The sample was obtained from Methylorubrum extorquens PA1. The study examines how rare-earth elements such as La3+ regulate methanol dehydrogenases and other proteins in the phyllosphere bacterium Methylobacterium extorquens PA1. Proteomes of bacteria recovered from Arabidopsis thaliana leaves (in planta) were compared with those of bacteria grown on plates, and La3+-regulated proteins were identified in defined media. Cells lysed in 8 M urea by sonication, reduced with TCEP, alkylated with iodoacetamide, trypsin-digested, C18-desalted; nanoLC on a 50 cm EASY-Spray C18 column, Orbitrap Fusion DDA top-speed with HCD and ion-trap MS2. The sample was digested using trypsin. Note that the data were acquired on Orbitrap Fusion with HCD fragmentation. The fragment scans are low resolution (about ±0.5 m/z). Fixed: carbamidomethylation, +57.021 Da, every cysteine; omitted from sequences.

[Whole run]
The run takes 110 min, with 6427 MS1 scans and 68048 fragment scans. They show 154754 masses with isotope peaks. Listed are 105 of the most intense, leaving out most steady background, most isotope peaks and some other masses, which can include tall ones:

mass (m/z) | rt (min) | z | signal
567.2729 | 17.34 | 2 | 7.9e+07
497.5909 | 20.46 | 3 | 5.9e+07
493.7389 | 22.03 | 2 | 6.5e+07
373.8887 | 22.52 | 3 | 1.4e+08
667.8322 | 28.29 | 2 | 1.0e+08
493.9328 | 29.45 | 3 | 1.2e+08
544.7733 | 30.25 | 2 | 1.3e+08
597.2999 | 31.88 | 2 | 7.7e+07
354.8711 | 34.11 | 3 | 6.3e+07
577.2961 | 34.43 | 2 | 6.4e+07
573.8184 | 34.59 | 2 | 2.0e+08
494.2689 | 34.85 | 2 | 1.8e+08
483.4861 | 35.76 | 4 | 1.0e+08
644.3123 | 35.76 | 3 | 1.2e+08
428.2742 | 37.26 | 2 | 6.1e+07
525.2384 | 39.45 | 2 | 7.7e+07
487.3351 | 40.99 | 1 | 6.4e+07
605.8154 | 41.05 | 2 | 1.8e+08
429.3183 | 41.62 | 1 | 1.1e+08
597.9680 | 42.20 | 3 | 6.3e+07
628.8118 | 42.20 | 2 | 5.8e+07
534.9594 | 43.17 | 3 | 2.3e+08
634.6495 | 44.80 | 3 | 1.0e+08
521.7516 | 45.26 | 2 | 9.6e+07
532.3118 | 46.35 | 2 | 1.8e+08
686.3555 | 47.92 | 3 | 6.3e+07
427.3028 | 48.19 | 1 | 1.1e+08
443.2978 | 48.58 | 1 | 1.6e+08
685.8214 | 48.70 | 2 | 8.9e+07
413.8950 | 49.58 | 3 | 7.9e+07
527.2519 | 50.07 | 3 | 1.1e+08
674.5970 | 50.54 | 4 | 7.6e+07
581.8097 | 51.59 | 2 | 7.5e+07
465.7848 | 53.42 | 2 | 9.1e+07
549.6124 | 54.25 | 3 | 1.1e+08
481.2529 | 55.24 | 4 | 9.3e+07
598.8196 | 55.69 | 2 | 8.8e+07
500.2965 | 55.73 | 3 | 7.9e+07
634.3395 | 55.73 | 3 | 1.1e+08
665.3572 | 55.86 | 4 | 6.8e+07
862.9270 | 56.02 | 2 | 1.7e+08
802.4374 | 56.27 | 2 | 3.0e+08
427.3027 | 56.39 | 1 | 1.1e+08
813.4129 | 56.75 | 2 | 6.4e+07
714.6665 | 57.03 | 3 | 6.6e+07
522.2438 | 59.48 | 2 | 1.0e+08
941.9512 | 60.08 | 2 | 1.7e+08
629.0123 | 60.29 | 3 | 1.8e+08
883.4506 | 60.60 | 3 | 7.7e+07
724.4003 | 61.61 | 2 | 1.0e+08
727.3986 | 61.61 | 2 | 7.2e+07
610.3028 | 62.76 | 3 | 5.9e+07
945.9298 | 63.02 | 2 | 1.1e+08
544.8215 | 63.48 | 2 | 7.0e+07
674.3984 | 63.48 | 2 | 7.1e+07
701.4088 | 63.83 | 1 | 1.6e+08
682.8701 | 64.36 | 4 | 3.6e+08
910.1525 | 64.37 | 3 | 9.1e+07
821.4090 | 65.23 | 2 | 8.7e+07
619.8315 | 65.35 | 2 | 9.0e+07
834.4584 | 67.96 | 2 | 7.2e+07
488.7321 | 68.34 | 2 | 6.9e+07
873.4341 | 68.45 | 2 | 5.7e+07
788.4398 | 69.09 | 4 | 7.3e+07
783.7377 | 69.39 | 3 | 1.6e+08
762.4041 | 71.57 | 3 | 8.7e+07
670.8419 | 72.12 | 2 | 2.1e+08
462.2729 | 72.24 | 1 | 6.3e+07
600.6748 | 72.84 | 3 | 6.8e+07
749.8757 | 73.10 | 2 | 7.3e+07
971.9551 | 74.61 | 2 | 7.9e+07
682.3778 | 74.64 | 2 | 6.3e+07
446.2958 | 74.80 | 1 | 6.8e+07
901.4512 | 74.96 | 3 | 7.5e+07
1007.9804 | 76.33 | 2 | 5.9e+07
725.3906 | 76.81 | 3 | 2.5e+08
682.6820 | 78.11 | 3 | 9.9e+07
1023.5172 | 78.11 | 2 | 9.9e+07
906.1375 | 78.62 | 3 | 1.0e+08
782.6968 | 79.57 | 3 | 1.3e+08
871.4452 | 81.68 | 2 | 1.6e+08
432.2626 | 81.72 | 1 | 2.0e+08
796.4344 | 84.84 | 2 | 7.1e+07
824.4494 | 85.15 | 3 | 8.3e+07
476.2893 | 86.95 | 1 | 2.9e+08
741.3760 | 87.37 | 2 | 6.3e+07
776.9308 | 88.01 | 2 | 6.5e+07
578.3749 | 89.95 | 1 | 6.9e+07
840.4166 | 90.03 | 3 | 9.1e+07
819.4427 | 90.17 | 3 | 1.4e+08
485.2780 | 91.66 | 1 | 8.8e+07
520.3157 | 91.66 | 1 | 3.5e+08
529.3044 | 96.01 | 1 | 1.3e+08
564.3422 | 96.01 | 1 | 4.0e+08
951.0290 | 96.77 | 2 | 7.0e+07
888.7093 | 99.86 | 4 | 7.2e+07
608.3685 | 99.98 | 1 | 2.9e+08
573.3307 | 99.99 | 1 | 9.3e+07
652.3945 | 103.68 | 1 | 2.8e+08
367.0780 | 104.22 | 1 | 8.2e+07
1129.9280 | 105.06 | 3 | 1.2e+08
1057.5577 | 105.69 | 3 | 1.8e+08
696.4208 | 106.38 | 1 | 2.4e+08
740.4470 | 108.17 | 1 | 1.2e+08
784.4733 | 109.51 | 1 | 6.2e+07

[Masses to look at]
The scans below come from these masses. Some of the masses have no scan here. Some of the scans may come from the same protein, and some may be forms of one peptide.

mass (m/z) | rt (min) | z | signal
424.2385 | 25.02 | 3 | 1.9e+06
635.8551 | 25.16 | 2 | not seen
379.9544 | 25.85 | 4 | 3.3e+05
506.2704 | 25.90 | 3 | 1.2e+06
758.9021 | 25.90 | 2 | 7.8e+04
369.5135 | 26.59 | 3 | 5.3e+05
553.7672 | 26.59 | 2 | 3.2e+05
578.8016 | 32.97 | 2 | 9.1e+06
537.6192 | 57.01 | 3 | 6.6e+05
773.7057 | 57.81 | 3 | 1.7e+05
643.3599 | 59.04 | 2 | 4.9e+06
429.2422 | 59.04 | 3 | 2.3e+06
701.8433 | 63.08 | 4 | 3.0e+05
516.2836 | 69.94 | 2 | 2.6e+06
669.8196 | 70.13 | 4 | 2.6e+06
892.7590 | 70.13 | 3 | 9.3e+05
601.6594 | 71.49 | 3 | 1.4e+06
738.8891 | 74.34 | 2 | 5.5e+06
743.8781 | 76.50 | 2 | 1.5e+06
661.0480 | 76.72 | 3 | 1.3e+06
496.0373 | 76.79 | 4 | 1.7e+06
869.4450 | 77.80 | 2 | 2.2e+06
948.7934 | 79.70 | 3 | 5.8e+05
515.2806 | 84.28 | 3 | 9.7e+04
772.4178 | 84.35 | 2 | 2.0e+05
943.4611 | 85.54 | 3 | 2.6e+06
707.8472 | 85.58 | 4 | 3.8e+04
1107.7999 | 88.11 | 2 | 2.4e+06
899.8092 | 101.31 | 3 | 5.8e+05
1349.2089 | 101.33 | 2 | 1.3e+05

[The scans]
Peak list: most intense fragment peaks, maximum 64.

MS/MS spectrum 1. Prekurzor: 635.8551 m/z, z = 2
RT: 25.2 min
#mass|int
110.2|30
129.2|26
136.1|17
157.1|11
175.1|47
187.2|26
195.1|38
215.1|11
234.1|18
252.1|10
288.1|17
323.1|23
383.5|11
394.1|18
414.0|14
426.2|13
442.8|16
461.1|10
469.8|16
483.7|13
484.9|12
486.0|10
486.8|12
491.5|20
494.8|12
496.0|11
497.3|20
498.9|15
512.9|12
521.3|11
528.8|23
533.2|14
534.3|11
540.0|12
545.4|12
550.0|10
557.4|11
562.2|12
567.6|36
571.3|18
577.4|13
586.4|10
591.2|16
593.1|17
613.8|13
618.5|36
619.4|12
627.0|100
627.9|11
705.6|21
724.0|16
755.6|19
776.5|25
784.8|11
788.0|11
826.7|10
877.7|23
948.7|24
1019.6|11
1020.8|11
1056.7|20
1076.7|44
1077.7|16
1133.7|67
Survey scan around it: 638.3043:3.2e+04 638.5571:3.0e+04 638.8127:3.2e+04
Best hit: HGGAATAAAFLKR (99%)
Source protein: Probable cytosol aminopeptidase (pepA, A9VXD6, Methylorubrum extorquens)
Explained peaks:
| m/z | ion |
|---|---|
| 175.1 | y1 |
| 705.6 | y6 |
| 776.5 | y7 |
| 877.7 | y8 |
| 948.7 | y9 |
| 1019.6 | y10 |
| 1076.7 | y11 |
| 1133.7 | y12 |
| 567.6 | y12(2+) |
| 195.1 | b2 |
| 252.1 | b3 |
| 323.1 | b4 |
| 394.1 | b5 |
| 157.1 | y1-18 |
| 545.4 | y4-18 |
| 234.1 | b3-18 |
| 627.0 | p-18(2+) |
| 1077.7 | y11 13C |

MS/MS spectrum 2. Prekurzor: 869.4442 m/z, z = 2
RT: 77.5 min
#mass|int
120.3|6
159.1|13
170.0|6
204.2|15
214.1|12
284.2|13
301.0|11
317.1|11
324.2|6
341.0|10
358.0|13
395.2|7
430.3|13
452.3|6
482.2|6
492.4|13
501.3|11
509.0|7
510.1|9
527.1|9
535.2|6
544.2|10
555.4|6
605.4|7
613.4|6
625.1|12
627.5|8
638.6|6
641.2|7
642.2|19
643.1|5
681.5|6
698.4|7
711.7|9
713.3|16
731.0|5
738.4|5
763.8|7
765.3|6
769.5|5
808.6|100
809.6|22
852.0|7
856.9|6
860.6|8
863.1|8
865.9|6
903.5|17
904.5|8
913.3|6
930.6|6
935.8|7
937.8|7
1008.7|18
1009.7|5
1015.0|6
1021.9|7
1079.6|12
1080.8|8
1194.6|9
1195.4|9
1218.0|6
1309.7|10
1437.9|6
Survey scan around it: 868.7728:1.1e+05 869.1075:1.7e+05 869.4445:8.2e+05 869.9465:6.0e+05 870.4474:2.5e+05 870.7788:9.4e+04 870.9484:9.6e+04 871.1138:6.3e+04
Best hit: WNGADDAAEPPLALIGK (99%)
Source protein: Probable cytosol aminopeptidase (pepA, A9VXD6, Methylorubrum extorquens)
Explained peaks:
| m/z | ion |
|---|---|
| 204.2 | y2 |
| 317.1 | y3 |
| 430.3 | y4 |
| 501.3 | y5 |
| 711.7 | y7 |
| 808.6 | y8 |
| 1008.7 | y10 |
| 1079.6 | y11 |
| 1194.6 | y12 |
| 1309.7 | y13 |
| 1437.9 | y15 |
| 301.0 | b2 |
| 358.0 | b3 |
| 544.2 | b5 |
| 284.2 | b2-17 |
| 341.0 | b3-17 |
| 527.1 | b5-17 |
| 641.2 | b6-18 |
| 642.2 | b6-17 |
| 713.3 | b7-17 |
| 913.3 | b9-17 |
| 860.6 | p-18(2+) |
| 643.1 | b6-17 13C |
| 809.6 | y8 13C |
| 1009.7 | y10 13C |

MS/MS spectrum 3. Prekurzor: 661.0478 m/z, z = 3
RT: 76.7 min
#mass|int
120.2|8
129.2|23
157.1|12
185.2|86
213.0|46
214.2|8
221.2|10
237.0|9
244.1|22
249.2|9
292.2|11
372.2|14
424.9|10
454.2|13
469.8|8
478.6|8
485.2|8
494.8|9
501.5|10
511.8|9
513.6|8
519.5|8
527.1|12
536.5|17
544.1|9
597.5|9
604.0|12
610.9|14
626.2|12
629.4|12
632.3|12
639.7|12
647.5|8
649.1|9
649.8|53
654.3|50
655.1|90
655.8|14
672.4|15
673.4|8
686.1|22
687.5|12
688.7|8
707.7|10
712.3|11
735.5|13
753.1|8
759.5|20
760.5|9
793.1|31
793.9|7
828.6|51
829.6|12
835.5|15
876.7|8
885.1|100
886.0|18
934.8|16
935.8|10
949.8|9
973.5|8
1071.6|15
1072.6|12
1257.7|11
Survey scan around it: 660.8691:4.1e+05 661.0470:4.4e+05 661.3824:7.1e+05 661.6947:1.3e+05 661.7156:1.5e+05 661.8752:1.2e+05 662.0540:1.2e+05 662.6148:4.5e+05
Best hit: LVLADVLWHVQATYKPK (99%)
Source protein: Probable cytosol aminopeptidase (pepA, A9VXD6, Methylorubrum extorquens)
Explained peaks:
| m/z | ion |
|---|---|
| 244.1 | y2 |
| 372.2 | y3 |
| 835.5 | y7 |
| 1071.6 | y9 |
| 536.5 | y9(2+) |
| 1257.7 | y10 |
| 686.1 | y11(2+) |
| 735.5 | y12(2+) |
| 793.1 | y13(2+) |
| 828.6 | y14(2+) |
| 885.1 | y15(2+) |
| 934.8 | y16(2+) |
| 213.0 | b2 |
| 129.2 | y1-18 |
| 185.2 | a2 |
| 655.1 | p-18(3+) |
| 1072.6 | y9 13C |

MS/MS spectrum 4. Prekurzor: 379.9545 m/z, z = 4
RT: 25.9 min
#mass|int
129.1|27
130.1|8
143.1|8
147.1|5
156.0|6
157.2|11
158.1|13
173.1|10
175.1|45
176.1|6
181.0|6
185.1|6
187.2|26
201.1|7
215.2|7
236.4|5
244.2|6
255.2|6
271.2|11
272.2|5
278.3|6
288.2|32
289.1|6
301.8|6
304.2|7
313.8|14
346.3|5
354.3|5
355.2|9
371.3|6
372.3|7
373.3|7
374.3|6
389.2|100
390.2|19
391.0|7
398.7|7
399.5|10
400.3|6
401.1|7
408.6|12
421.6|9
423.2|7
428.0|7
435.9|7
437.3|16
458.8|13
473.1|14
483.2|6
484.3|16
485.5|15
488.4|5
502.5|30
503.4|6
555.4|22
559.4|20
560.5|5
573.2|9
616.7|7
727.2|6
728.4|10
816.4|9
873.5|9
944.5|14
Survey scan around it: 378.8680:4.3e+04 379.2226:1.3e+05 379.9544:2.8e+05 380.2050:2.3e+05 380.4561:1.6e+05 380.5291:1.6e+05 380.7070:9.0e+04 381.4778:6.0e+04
Best hit: KKDEDEAGAALTLR (99%)
Source protein: Probable cytosol aminopeptidase (pepA, A9VXD6, Methylorubrum extorquens)
Explained peaks:
| m/z | ion |
|---|---|
| 175.1 | y1 |
| 288.2 | y2 |
| 389.2 | y3 |
| 502.5 | y4 |
| 129.1 | b2(2+) |
| 373.3 | b6(2+) |
| 816.4 | b7 |
| 408.6 | b7(2+) |
| 873.5 | b8 |
| 437.3 | b8(2+) |
| 944.5 | b9 |
| 473.1 | b9(2+) |
| 157.2 | y1-18 |
| 158.1 | y1-17 |
| 271.2 | y2-17 |
| 371.3 | y3-18 |
| 555.4 | y5-18 |
| 354.3 | b3-18 |
| 355.2 | b3-17 |
| 483.2 | b4-18 |
| 728.4 | b6-17 |
| 484.3 | b4-17 or y4-18 |
| 573.2 | y5 or y11(2+) |
| 390.2 | y3 13C |
| 503.4 | y4 13C |

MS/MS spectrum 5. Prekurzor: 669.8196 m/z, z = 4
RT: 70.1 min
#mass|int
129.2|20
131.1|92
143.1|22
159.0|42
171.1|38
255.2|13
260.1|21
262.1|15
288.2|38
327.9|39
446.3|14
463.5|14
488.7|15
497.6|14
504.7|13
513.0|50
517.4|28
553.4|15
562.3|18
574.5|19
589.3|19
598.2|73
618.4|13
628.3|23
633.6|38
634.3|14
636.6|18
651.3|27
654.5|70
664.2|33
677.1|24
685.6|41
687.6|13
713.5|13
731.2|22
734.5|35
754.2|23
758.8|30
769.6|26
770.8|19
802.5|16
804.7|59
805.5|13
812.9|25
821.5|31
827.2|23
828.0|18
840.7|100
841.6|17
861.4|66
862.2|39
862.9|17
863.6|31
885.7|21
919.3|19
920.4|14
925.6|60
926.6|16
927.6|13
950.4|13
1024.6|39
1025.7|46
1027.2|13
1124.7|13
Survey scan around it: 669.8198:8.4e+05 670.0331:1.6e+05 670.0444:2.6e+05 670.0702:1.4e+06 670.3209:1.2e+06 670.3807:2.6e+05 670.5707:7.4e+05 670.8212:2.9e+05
Best hit: SAGGMEDMKGDMGGSAAVVGTLHALASR (99%)
Source protein: Probable cytosol aminopeptidase (pepA, A9VXD6, Methylorubrum extorquens)
Explained peaks:
| m/z | ion |
|---|---|
| 262.1 | y2 |
| 446.3 | y4 |
| 517.4 | y5 |
| 654.5 | y6 |
| 327.9 | y6(2+) |
| 925.6 | y9 |
| 463.5 | y9(2+) |
| 1024.6 | y10 |
| 513.0 | y10(2+) |
| 598.2 | y12(2+) |
| 677.1 | y14(2+) |
| 885.7 | y19(2+) |
| 758.8 | y23(3+) |
| 821.5 | y25(3+) |
| 159.0 | b2 |
| 634.3 | b13(2+) |
| 827.2 | b18(2+) |
| 131.1 | a2 |
| 633.6 | y20(3+) or y13(2+) |
| 926.6 | y9 13C |

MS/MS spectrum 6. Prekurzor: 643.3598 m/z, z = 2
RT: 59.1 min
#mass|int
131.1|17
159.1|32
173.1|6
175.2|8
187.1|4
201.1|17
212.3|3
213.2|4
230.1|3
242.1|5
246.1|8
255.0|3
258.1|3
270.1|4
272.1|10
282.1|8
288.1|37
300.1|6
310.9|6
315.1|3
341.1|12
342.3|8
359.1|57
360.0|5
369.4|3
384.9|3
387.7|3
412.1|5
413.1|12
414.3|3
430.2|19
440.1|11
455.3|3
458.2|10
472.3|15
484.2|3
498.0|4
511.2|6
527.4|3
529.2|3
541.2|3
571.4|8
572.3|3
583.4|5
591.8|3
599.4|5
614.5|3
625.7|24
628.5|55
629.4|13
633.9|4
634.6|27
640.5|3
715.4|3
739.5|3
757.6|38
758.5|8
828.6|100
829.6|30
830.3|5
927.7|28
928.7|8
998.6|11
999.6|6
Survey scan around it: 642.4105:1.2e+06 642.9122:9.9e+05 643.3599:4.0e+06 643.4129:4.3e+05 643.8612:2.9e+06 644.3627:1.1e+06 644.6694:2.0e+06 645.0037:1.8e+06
Best hit: SAEAVAEGVILAR (99%)
Source protein: Probable cytosol aminopeptidase (pepA, A9VXD6, Methylorubrum extorquens)
Explained peaks:
| m/z | ion |
|---|---|
| 175.2 | y1 |
| 246.1 | y2 |
| 472.3 | y4 |
| 571.4 | y5 |
| 628.5 | y6 |
| 757.6 | y7 |
| 828.6 | y8 |
| 927.7 | y9 |
| 998.6 | y10 |
| 159.1 | b2 |
| 288.1 | b3 |
| 359.1 | b4 |
| 458.2 | b5 |
| 529.2 | b6 |
| 715.4 | b8 |
| 739.5 | y7-18 |
| 270.1 | b3-18 |
| 341.1 | b4-18 |
| 440.1 | b5-18 |
| 511.2 | b6-18 |
| 131.1 | a2 |
| 430.2 | a5 |
| 634.6 | p-18(2+) |
| 360.0 | b4 13C |
| 572.3 | y5 13C |
| 629.4 | y6 13C |
| 758.5 | y7 13C |
| 829.6 | y8 13C |
| 928.7 | y9 13C |
| 999.6 | y10 13C |

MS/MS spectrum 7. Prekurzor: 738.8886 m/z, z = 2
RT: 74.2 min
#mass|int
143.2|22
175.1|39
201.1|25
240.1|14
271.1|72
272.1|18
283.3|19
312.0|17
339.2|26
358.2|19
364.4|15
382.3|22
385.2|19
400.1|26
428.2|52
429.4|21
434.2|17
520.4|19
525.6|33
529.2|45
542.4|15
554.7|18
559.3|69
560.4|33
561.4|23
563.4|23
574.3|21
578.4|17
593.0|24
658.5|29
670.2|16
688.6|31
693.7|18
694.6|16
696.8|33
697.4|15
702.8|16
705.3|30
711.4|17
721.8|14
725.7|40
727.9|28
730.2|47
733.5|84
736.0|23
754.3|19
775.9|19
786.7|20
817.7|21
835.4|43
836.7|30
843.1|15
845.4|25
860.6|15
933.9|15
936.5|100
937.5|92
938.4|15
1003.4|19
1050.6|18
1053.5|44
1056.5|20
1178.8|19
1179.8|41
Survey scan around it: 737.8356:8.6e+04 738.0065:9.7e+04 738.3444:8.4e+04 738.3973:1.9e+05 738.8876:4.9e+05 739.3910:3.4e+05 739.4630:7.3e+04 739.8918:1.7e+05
Best hit: AGGIEITFEPLSSR (99%)
Source protein: Probable cytosol aminopeptidase (pepA, A9VXD6, Methylorubrum extorquens)
Explained peaks:
| m/z | ion |
|---|---|
| 175.1 | y1 |
| 559.3 | y5 |
| 688.6 | y6 |
| 835.4 | y7 |
| 936.5 | y8 |
| 525.6 | y9(2+) |
| 428.2 | b5 |
| 400.1 | a5 |
| 730.2 | p-18(2+) |
| 560.4 | y5 13C |

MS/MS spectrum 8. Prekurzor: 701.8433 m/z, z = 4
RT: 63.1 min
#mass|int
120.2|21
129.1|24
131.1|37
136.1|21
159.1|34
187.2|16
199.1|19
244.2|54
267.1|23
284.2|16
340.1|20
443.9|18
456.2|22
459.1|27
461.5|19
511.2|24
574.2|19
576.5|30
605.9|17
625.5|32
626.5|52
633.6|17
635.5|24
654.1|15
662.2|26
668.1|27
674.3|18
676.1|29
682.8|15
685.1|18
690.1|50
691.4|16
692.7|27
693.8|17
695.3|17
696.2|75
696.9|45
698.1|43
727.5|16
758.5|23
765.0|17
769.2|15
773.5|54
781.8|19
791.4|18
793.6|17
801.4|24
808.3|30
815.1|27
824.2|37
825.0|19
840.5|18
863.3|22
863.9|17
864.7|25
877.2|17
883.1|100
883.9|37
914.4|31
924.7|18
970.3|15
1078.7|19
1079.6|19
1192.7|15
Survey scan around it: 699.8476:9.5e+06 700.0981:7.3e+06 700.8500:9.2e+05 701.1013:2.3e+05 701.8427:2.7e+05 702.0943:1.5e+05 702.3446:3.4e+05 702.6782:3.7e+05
Best hit: SAGGMEDMKGDMGGSAAVVGTLHALASRK (99%)
Source protein: Probable cytosol aminopeptidase (pepA, A9VXD6, Methylorubrum extorquens)
Explained peaks:
| m/z | ion |
|---|---|
| 461.5 | y4 |
| 574.2 | y5 |
| 626.5 | y12(2+) |
| 633.6 | y20(3+) |
| 883.1 | y27(3+) |
| 159.1 | b2 |
| 605.9 | b12(2+) |
| 129.1 | y1-18 |
| 131.1 | a2 |
| 863.9 | y18(2+) or y26(3+) |

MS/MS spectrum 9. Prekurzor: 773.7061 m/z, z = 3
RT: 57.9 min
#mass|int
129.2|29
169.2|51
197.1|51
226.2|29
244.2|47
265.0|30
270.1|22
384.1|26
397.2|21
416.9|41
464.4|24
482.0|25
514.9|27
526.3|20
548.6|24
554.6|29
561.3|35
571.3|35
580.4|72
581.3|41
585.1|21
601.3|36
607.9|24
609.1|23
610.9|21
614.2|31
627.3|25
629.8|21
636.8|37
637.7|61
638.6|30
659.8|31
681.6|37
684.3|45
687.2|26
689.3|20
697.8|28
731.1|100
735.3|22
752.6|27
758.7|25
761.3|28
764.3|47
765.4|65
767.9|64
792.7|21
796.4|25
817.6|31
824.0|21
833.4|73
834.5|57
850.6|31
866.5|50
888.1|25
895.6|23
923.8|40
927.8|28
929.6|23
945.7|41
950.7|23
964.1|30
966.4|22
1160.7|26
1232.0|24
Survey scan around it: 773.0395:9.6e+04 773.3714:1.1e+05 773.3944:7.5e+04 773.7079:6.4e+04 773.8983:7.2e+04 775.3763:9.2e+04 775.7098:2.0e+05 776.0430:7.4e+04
Best hit: not identified

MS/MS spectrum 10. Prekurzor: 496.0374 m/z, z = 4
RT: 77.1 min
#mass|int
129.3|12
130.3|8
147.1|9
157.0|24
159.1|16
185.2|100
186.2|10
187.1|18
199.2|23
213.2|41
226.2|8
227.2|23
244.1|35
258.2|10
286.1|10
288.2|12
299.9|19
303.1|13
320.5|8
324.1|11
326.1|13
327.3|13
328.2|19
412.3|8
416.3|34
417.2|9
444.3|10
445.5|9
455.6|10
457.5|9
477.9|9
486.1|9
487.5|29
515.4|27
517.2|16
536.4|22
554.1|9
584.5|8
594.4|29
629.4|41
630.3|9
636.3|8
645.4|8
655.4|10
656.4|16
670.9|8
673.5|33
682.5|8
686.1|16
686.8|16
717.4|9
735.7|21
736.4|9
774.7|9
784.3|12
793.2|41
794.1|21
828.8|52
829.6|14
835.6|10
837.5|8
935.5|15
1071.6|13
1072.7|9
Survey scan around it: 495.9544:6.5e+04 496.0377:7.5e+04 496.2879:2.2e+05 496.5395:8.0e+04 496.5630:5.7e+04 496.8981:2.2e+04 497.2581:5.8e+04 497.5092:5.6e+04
Same neutral mass as scan 3, in a different charge state and at about the same time. The peaks in common include that scan's y2, y7, y9, y9(2+), y11(2+), y12(2+), y13(2+) and y14(2+).
Best hit: LVLADVLWHVQATYKPK (99%)
Source protein: Probable cytosol aminopeptidase (pepA, A9VXD6, Methylorubrum extorquens)
Explained peaks:
| m/z | ion |
|---|---|
| 147.1 | y1 |
| 244.1 | y2 |
| 636.3 | y5 |
| 835.6 | y7 |
| 1071.6 | y9 |
| 536.4 | y9(2+) |
| 629.4 | y10(2+) |
| 686.1 | y11(2+) |
| 735.7 | y12(2+) |
| 793.2 | y13(2+) |
| 828.8 | y14(2+) |
| 213.2 | b2 |
| 326.1 | b3 |
| 673.5 | b12(2+) |
| 226.2 | y2-18 |
| 227.2 | y2-17 |
| 517.2 | y4-18 |
| 584.5 | y15-18(3+) |
| 515.4 | b9-18(2+) |
| 185.2 | a2 |
| 159.1 | Imm-W |
| 1072.7 | y9 13C |

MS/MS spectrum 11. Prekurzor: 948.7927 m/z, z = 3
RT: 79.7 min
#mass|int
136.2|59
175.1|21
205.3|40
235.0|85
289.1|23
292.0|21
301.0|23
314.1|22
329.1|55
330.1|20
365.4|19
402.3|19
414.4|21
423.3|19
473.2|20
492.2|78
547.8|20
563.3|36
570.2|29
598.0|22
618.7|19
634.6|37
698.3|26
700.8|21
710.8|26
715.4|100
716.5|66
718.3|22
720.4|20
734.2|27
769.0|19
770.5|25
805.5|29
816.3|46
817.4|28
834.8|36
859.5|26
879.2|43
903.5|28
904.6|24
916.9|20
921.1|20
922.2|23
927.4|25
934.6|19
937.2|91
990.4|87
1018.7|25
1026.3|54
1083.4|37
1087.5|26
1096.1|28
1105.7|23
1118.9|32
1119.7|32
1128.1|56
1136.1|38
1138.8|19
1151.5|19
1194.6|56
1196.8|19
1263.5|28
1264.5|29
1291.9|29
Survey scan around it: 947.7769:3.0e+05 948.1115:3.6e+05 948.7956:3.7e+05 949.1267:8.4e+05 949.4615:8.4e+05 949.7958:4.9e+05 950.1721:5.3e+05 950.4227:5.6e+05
Best hit: YVNDVPWAHLDIAGVGM[Oxidation]SSTPSEINR (90%)
Source protein: Probable cytosol aminopeptidase (pepA, A9VXD6, Methylorubrum extorquens)
Explained peaks:
| m/z | ion |
|---|---|
| 175.1 | y1 |
| 289.1 | y2 |
| 402.3 | y3 |
| 715.4 | y6 |
| 816.3 | y7 |
| 903.5 | y8 |
| 990.4 | y9 |
| 1194.6 | y11 |
| 598.0 | y11(2+) |
| 1291.9 | y24(2+) |
| 492.2 | b4 |
| 698.3 | y6-17 |
| 235.0 | a2 |
| 563.3 | a5 |
| 136.2 | Imm-Y |
| 817.4 | y7 13C |

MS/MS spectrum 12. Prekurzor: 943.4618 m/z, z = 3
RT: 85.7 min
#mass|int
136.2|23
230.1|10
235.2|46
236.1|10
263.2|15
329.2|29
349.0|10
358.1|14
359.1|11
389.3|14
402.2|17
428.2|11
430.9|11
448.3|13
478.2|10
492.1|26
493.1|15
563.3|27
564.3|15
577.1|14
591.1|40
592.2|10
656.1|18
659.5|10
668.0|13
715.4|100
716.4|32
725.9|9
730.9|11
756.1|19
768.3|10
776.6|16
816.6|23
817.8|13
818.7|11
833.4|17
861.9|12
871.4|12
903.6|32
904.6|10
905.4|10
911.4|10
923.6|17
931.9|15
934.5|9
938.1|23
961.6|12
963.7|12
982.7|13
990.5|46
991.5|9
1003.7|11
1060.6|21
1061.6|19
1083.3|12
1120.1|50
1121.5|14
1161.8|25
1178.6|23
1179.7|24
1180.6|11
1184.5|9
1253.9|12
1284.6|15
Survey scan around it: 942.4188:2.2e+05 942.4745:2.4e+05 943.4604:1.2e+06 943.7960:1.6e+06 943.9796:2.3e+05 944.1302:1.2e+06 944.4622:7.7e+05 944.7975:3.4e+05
Relative to scan 11, this peptide measures about 15.99 Da lighter. The peaks in common include that scan's b4, y3, y6, y7, y8 and y9. Shifted by that mass: that scan's y11 to 1178.6.
Best hit: YVNDVPWAHLDIAGVGMSSTPSEINR (99%)
Source protein: Probable cytosol aminopeptidase (pepA, A9VXD6, Methylorubrum extorquens)
Explained peaks:
| m/z | ion |
|---|---|
| 402.2 | y3 |
| 715.4 | y6 |
| 816.6 | y7 |
| 903.6 | y8 |
| 990.5 | y9 |
| 1121.5 | y10 |
| 1178.6 | y11 |
| 668.0 | y13(2+) |
| 263.2 | b2 |
| 492.1 | b4 |
| 591.1 | b5 |
| 656.1 | b11(2+) |
| 776.6 | b14(2+) |
| 963.7 | b18(2+) |
| 235.2 | a2 |
| 563.3 | a5 |
| 136.2 | Imm-Y |
| 592.2 | b5 13C |
| 716.4 | y6 13C |
| 817.8 | y7 13C |
| 904.6 | y8 13C |
| 991.5 | y9 13C |

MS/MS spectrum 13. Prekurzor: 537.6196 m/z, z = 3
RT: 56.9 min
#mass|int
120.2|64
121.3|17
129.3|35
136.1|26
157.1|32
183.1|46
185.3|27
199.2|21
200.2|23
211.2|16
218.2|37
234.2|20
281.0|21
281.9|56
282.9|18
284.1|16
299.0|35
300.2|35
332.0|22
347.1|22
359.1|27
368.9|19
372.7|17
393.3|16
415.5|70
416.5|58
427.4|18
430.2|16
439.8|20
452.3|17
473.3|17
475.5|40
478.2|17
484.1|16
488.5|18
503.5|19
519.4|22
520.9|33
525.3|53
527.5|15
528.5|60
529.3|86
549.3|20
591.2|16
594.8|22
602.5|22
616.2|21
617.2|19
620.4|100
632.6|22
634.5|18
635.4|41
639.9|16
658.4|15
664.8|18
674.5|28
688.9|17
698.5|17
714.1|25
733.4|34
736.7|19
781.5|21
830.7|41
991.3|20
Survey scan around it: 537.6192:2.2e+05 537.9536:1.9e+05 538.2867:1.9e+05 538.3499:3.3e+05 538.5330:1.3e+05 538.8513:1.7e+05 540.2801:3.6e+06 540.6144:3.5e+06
Best hit: AKYGLTFPLASDEAK (99%)
Source protein: thioredoxin-dependent peroxiredoxin (KEC54_16610, A0AAX3W9H2, Methylorubrum extorquens)
Explained peaks:
| m/z | ion |
|---|---|
| 218.2 | y2 |
| 347.1 | y3 |
| 549.3 | y5 |
| 620.4 | y6 |
| 733.4 | y7 |
| 200.2 | b2 |
| 634.5 | b6 |
| 781.5 | b7 |
| 439.8 | b8(2+) |
| 183.1 | b2-17 |
| 120.2 | Imm-F |
| 136.1 | Imm-Y |

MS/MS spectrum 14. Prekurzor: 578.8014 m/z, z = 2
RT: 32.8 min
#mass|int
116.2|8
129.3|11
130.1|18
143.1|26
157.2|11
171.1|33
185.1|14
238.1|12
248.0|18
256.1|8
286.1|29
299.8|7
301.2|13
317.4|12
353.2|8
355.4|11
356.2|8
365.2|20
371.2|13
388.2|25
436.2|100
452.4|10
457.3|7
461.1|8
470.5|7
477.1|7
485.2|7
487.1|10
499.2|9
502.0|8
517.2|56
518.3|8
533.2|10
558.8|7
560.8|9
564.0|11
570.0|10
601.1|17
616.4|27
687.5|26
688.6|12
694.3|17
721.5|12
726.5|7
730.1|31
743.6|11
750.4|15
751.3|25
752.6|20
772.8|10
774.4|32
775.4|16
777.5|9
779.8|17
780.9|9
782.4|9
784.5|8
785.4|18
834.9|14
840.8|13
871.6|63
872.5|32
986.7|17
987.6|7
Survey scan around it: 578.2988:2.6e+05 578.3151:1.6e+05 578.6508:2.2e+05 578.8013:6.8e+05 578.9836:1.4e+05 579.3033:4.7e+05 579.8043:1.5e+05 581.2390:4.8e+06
Best hit: VADPSAVEAAAR (99%)
Source protein: Probable cytosol aminopeptidase (pepA, A9VXD6, Methylorubrum extorquens)
Explained peaks:
| m/z | ion |
|---|---|
| 388.2 | y4 |
| 517.2 | y5 |
| 616.4 | y6 |
| 687.5 | y7 |
| 774.4 | y8 |
| 871.6 | y9 |
| 436.2 | y9(2+) |
| 986.7 | y10 |
| 171.1 | b2 |
| 286.1 | b3 |
| 157.2 | y1-18 |
| 499.2 | y5-18 |
| 299.8 | y6-18(2+) |
| 365.2 | b4-18 |
| 751.3 | b8-18 |
| 143.1 | a2 |
| 570.0 | p-18(2+) |
| 518.3 | y5 13C |
| 688.6 | y7 13C |
| 775.4 | y8 13C |
| 872.5 | y9 13C |
| 987.6 | y10 13C |

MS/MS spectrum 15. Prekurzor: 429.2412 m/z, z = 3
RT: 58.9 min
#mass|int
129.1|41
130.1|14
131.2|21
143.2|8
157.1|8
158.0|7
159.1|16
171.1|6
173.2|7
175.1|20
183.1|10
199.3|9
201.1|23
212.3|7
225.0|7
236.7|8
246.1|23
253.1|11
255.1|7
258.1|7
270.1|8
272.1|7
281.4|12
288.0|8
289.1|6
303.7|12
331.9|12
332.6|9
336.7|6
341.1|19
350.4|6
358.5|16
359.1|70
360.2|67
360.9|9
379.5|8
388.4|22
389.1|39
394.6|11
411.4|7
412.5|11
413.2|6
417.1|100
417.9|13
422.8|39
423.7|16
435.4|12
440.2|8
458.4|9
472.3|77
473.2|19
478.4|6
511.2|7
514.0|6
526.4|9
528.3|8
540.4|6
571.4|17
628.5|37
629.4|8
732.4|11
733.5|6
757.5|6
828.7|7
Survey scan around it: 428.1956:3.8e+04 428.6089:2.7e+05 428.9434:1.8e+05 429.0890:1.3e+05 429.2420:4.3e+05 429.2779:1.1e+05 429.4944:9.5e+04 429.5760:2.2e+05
The same neutral mass as scan 6, at another charge and at about the same time. Recurring here: that scan's b2, b3, y1, y2, y4, y5, y6 and y7.
Best hit: SAEAVAEGVILAR (99%)
Source protein: Probable cytosol aminopeptidase (pepA, A9VXD6, Methylorubrum extorquens)
Explained peaks:
| m/z | ion |
|---|---|
| 175.1 | y1 |
| 246.1 | y2 |
| 472.3 | y4 |
| 236.7 | y4(2+) |
| 571.4 | y5 |
| 628.5 | y6 |
| 757.5 | y7 |
| 379.5 | y7(2+) |
| 159.1 | b2 |
| 288.0 | b3 |
| 358.5 | b8(2+) |
| 157.1 | y1-18 |
| 270.1 | b3-18 |
| 440.2 | b5-18 |
| 511.2 | b6-18 |
| 359.1 | b4 or y3 |
| 473.2 | y4 13C |
| 629.4 | y6 13C |

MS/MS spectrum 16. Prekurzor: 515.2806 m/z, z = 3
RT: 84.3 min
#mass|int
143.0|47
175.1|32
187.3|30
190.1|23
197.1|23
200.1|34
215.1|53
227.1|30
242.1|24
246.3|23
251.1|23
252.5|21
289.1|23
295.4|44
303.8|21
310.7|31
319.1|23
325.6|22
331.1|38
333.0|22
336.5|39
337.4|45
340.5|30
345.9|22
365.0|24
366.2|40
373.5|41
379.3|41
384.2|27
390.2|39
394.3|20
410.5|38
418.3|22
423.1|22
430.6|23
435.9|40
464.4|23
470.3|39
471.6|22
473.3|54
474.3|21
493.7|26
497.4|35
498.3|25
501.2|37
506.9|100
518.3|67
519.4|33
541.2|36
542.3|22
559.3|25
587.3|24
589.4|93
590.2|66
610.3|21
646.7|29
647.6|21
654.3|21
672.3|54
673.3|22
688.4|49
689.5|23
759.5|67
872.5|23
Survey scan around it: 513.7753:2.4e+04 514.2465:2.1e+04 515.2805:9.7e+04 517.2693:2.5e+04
Best hit: EIGMGALLAVAQGSAR (99%)
Source protein: Probable cytosol aminopeptidase (pepA, A9VXD6, Methylorubrum extorquens)
Explained peaks:
| m/z | ion |
|---|---|
| 175.1 | y1 |
| 246.3 | y2 |
| 390.2 | y4 |
| 518.3 | y5 |
| 589.4 | y6 |
| 688.4 | y7 |
| 759.5 | y8 |
| 872.5 | y9 |
| 559.3 | b6 |
| 672.3 | b7 |
| 541.2 | b6-18 |
| 654.3 | b7-18 |
| 384.2 | b8-18(2+) |
| 215.1 | a2 |
| 673.3 | b7 13C |
| 689.5 | y7 13C |

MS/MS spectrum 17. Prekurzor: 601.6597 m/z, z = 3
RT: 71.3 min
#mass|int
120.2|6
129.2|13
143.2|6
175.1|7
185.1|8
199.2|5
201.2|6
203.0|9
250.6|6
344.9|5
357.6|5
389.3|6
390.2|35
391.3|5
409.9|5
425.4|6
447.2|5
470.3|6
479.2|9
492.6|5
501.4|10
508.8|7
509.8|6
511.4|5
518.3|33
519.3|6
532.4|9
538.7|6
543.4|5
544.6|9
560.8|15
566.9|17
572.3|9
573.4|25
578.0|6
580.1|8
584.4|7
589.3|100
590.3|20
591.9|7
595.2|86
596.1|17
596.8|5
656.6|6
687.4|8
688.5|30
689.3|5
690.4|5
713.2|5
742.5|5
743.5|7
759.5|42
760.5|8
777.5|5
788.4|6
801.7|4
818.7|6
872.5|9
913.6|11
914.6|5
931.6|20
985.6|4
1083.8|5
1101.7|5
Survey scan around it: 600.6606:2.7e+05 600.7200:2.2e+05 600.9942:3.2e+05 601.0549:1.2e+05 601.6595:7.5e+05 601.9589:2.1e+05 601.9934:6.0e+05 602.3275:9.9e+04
Relative to scan 16, this peptide measures about 259.14 Da heavier. Shared peaks include that scan's y1, y4, y5, y6, y7, y8 and y9. Shifted by that mass: scan 16's b7 to 931.6 (b9 here).
Best hit: MKEIGMGALLAVAQGSAR (99%)
Source protein: Probable cytosol aminopeptidase (pepA, A9VXD6, Methylorubrum extorquens)
Explained peaks:
| m/z | ion |
|---|---|
| 175.1 | y1 |
| 390.2 | y4 |
| 518.3 | y5 |
| 589.3 | y6 |
| 688.5 | y7 |
| 759.5 | y8 |
| 872.5 | y9 |
| 985.6 | y10 |
| 389.3 | b3 |
| 690.4 | b6 |
| 931.6 | b9 |
| 572.3 | y6-17 |
| 742.5 | y8-17 |
| 913.6 | b9-18 |
| 391.3 | y4 13C |
| 519.3 | y5 13C |
| 590.3 | y6 13C |
| 689.3 | y7 13C |
| 760.5 | y8 13C |
| 914.6 | b9-18 13C |

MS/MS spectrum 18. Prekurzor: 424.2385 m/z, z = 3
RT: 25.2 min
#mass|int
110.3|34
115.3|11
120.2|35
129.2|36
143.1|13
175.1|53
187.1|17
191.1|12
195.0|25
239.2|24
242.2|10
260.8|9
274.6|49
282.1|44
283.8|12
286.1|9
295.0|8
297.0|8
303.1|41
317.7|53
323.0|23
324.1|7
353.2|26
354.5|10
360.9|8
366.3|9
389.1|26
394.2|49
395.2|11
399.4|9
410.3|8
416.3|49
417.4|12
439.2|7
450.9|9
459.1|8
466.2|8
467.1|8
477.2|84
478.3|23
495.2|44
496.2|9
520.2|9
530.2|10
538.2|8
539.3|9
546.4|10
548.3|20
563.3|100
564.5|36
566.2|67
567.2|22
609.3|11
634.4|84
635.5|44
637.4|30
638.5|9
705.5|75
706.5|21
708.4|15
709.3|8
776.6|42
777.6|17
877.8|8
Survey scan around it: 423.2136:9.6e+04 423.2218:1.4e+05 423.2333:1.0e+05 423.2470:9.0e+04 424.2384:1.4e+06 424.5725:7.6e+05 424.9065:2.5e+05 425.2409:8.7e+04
Same neutral mass as scan 1, in a different charge state and at about the same time. Recurring here: scan 1's b2, b5, y1, y6 and y7.
Best hit: HGGAATAAAFLKR (99%)
Source protein: Probable cytosol aminopeptidase (pepA, A9VXD6, Methylorubrum extorquens)
Explained peaks:
| m/z | ion |
|---|---|
| 175.1 | y1 |
| 303.1 | y2 |
| 416.3 | y3 |
| 563.3 | y4 |
| 282.1 | y4(2+) |
| 634.4 | y5 |
| 317.7 | y5(2+) |
| 705.5 | y6 |
| 353.2 | y6(2+) |
| 776.6 | y7 |
| 389.1 | y7(2+) |
| 439.2 | y8(2+) |
| 539.3 | y11(2+) |
| 195.0 | b2 |
| 394.2 | b5 |
| 495.2 | b6 |
| 566.2 | b7 |
| 283.8 | b7(2+) |
| 637.4 | b8 |
| 708.4 | b9 |
| 239.2 | b6-18(2+) |
| 274.6 | b7-18(2+) |
| 120.2 | Imm-F |
| 395.2 | b5 13C |
| 417.4 | y3 13C |
| 496.2 | b6 13C |
| 564.5 | y4 13C |
| 567.2 | b7 13C |
| 635.5 | y5 13C |
| 638.5 | b8 13C |
| 706.5 | y6 13C |
| 709.3 | b9 13C |
| 777.6 | y7 13C |

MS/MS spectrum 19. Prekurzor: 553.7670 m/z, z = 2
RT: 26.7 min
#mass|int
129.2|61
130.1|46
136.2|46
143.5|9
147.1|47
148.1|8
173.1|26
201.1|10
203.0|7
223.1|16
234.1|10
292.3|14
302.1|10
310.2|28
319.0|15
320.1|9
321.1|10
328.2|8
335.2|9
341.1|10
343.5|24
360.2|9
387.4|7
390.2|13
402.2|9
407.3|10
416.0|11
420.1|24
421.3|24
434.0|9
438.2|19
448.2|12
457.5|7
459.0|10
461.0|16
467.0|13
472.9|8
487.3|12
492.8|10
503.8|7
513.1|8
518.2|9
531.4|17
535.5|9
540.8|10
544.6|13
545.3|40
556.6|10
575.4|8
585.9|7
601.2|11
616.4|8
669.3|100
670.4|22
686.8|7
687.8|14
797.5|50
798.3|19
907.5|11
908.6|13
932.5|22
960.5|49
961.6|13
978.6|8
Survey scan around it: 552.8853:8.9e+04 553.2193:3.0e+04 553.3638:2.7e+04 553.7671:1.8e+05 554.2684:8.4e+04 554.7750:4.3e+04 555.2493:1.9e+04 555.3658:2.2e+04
Best hit: SYRFDQYK (98%)
Source protein: Probable cytosol aminopeptidase (pepA, A9VXD6, Methylorubrum extorquens)
Explained peaks:
| m/z | ion |
|---|---|
| 147.1 | y1 |
| 310.2 | y2 |
| 438.2 | y3 |
| 407.3 | b3 |
| 669.3 | b5 |
| 797.5 | b6 |
| 960.5 | b7 |
| 129.2 | y1-18 |
| 421.3 | y3-17 |
| 390.2 | b3-17 |
| 223.1 | a2 |
| 136.2 | Imm-Y |
| 670.4 | b5 13C |
| 798.3 | b6 13C |
| 961.6 | b7 13C |

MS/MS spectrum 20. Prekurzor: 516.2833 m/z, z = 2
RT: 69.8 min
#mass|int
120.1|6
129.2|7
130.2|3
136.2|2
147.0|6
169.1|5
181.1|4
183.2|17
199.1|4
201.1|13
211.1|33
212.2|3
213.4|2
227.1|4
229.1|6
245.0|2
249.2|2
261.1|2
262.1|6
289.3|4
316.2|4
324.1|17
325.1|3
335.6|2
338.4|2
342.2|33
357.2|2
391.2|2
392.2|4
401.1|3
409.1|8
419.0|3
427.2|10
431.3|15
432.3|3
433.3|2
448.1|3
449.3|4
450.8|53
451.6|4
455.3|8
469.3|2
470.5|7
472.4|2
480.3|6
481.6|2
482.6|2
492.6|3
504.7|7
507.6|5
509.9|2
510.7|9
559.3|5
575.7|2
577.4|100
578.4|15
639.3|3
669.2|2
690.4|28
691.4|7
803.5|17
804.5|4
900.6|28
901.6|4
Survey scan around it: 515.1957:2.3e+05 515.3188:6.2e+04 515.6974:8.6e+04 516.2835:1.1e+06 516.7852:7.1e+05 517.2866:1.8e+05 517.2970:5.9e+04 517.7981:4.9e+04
Best hit: MPLIPAFDK (99%)
Source protein: Probable cytosol aminopeptidase (pepA, A9VXD6, Methylorubrum extorquens)
Explained peaks:
| m/z | ion |
|---|---|
| 147.0 | y1 |
| 262.1 | y2 |
| 409.1 | y3 |
| 480.3 | y4 |
| 577.4 | y5 |
| 690.4 | y6 |
| 803.5 | y7 |
| 900.6 | y8 |
| 450.8 | y8(2+) |
| 229.1 | b2 |
| 342.2 | b3 |
| 455.3 | b4 |
| 391.2 | y3-18 |
| 392.2 | y3-17 |
| 559.3 | y5-18 |
| 211.1 | b2-18 |
| 324.1 | b3-18 |
| 201.1 | a2 |
| 427.2 | a4 |
| 120.1 | Imm-F |
| 578.4 | y5 13C |
| 691.4 | y6 13C |
| 804.5 | y7 13C |
| 901.6 | y8 13C |

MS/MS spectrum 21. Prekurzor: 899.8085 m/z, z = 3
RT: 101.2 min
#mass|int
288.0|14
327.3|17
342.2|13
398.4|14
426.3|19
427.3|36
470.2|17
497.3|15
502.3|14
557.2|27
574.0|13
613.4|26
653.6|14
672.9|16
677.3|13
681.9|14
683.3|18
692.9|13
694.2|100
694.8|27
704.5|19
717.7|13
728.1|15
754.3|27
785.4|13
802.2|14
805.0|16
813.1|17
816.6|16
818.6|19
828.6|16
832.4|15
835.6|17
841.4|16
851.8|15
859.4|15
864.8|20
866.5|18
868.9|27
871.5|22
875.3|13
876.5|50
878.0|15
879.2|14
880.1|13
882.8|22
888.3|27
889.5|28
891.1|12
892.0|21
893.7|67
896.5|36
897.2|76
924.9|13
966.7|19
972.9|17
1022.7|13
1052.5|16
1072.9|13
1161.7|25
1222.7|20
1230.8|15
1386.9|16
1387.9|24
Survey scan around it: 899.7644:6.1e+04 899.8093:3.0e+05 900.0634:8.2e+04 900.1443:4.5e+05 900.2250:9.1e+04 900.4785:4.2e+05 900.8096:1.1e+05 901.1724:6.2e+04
Best hit: PLETGNAAPLFSLPGAGGETISLESLR (90%)
Source protein: thioredoxin-dependent peroxiredoxin (KEC54_16610, A0AAX3W9H2, Methylorubrum extorquens)
Explained peaks:
| m/z | ion |
|---|---|
| 704.5 | y6 |
| 1161.7 | y11 |
| 1386.9 | y14 |
| 694.2 | y14(2+) |
| 972.9 | y19(2+) |
| 683.3 | b7 |
| 754.3 | b8 |
| 893.7 | p-18(3+) |

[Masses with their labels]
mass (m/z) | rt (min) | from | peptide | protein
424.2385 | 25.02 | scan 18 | HGGAATAAAFLKR | pepA
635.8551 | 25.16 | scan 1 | HGGAATAAAFLKR | pepA
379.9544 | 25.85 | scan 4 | KKDEDEAGAALTLR | pepA
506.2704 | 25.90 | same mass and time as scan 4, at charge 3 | KKDEDEAGAALTLR | pepA
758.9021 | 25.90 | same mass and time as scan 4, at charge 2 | KKDEDEAGAALTLR | pepA
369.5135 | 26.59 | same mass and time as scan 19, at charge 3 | SYRFDQYK | pepA
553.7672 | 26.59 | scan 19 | SYRFDQYK | pepA
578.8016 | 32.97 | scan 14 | VADPSAVEAAAR | pepA
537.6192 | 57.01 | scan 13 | AKYGLTFPLASDEAK | thioredoxin-dependent peroxiredoxin (A0AAX3W9H2)
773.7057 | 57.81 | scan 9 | unlabelled | -
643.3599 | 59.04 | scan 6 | SAEAVAEGVILAR | pepA
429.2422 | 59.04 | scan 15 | SAEAVAEGVILAR | pepA
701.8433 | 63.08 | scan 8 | SAGGMEDMKGDMGGSAAVVGTLHALASRK | pepA
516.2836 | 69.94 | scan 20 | MPLIPAFDK | pepA
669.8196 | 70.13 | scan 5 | SAGGMEDMKGDMGGSAAVVGTLHALASR | pepA
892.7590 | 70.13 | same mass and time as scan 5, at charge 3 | SAGGMEDMKGDMGGSAAVVGTLHALASR | pepA
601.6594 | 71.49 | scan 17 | MKEIGMGALLAVAQGSAR | pepA
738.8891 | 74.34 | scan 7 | AGGIEITFEPLSSR | pepA
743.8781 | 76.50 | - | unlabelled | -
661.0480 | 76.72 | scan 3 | LVLADVLWHVQATYKPK | pepA
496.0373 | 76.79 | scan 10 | LVLADVLWHVQATYKPK | pepA
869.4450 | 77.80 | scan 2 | WNGADDAAEPPLALIGK | pepA
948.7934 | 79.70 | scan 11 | YVNDVPWAHLDIAGVGM[Oxidation]SSTPSEINR | pepA
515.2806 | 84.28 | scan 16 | EIGMGALLAVAQGSAR | pepA
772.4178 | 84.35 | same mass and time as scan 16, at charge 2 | EIGMGALLAVAQGSAR | pepA
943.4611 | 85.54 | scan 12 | YVNDVPWAHLDIAGVGMSSTPSEINR | pepA
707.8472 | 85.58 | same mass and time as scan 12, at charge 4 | YVNDVPWAHLDIAGVGMSSTPSEINR | pepA
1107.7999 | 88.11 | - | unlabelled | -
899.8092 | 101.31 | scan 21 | PLETGNAAPLFSLPGAGGETISLESLR | thioredoxin-dependent peroxiredoxin (A0AAX3W9H2)
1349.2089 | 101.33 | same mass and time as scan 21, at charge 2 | PLETGNAAPLFSLPGAGGETISLESLR | thioredoxin-dependent peroxiredoxin (A0AAX3W9H2)

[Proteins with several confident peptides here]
- Scans 1, 2, 3, 4, 5, 6, 7, 8, 10, 11, 12, 14, 15, 16, 17, 18, 19 and 20: 14 peptides of Probable cytosol aminopeptidase (pepA, A9VXD6, Methylorubrum extorquens). These scans cover residues 2-15, 136-143, 146-184, 221-238, 247-263, 276-304, 350-366, 414-422 and 438-476 of its 497 residues.
- Scans 13 and 21: 2 peptides of thioredoxin-dependent peroxiredoxin (KEC54_16610, A0AAX3W9H2, Methylorubrum extorquens). These scans cover residues 2-28 and 82-96 of its 155 residues.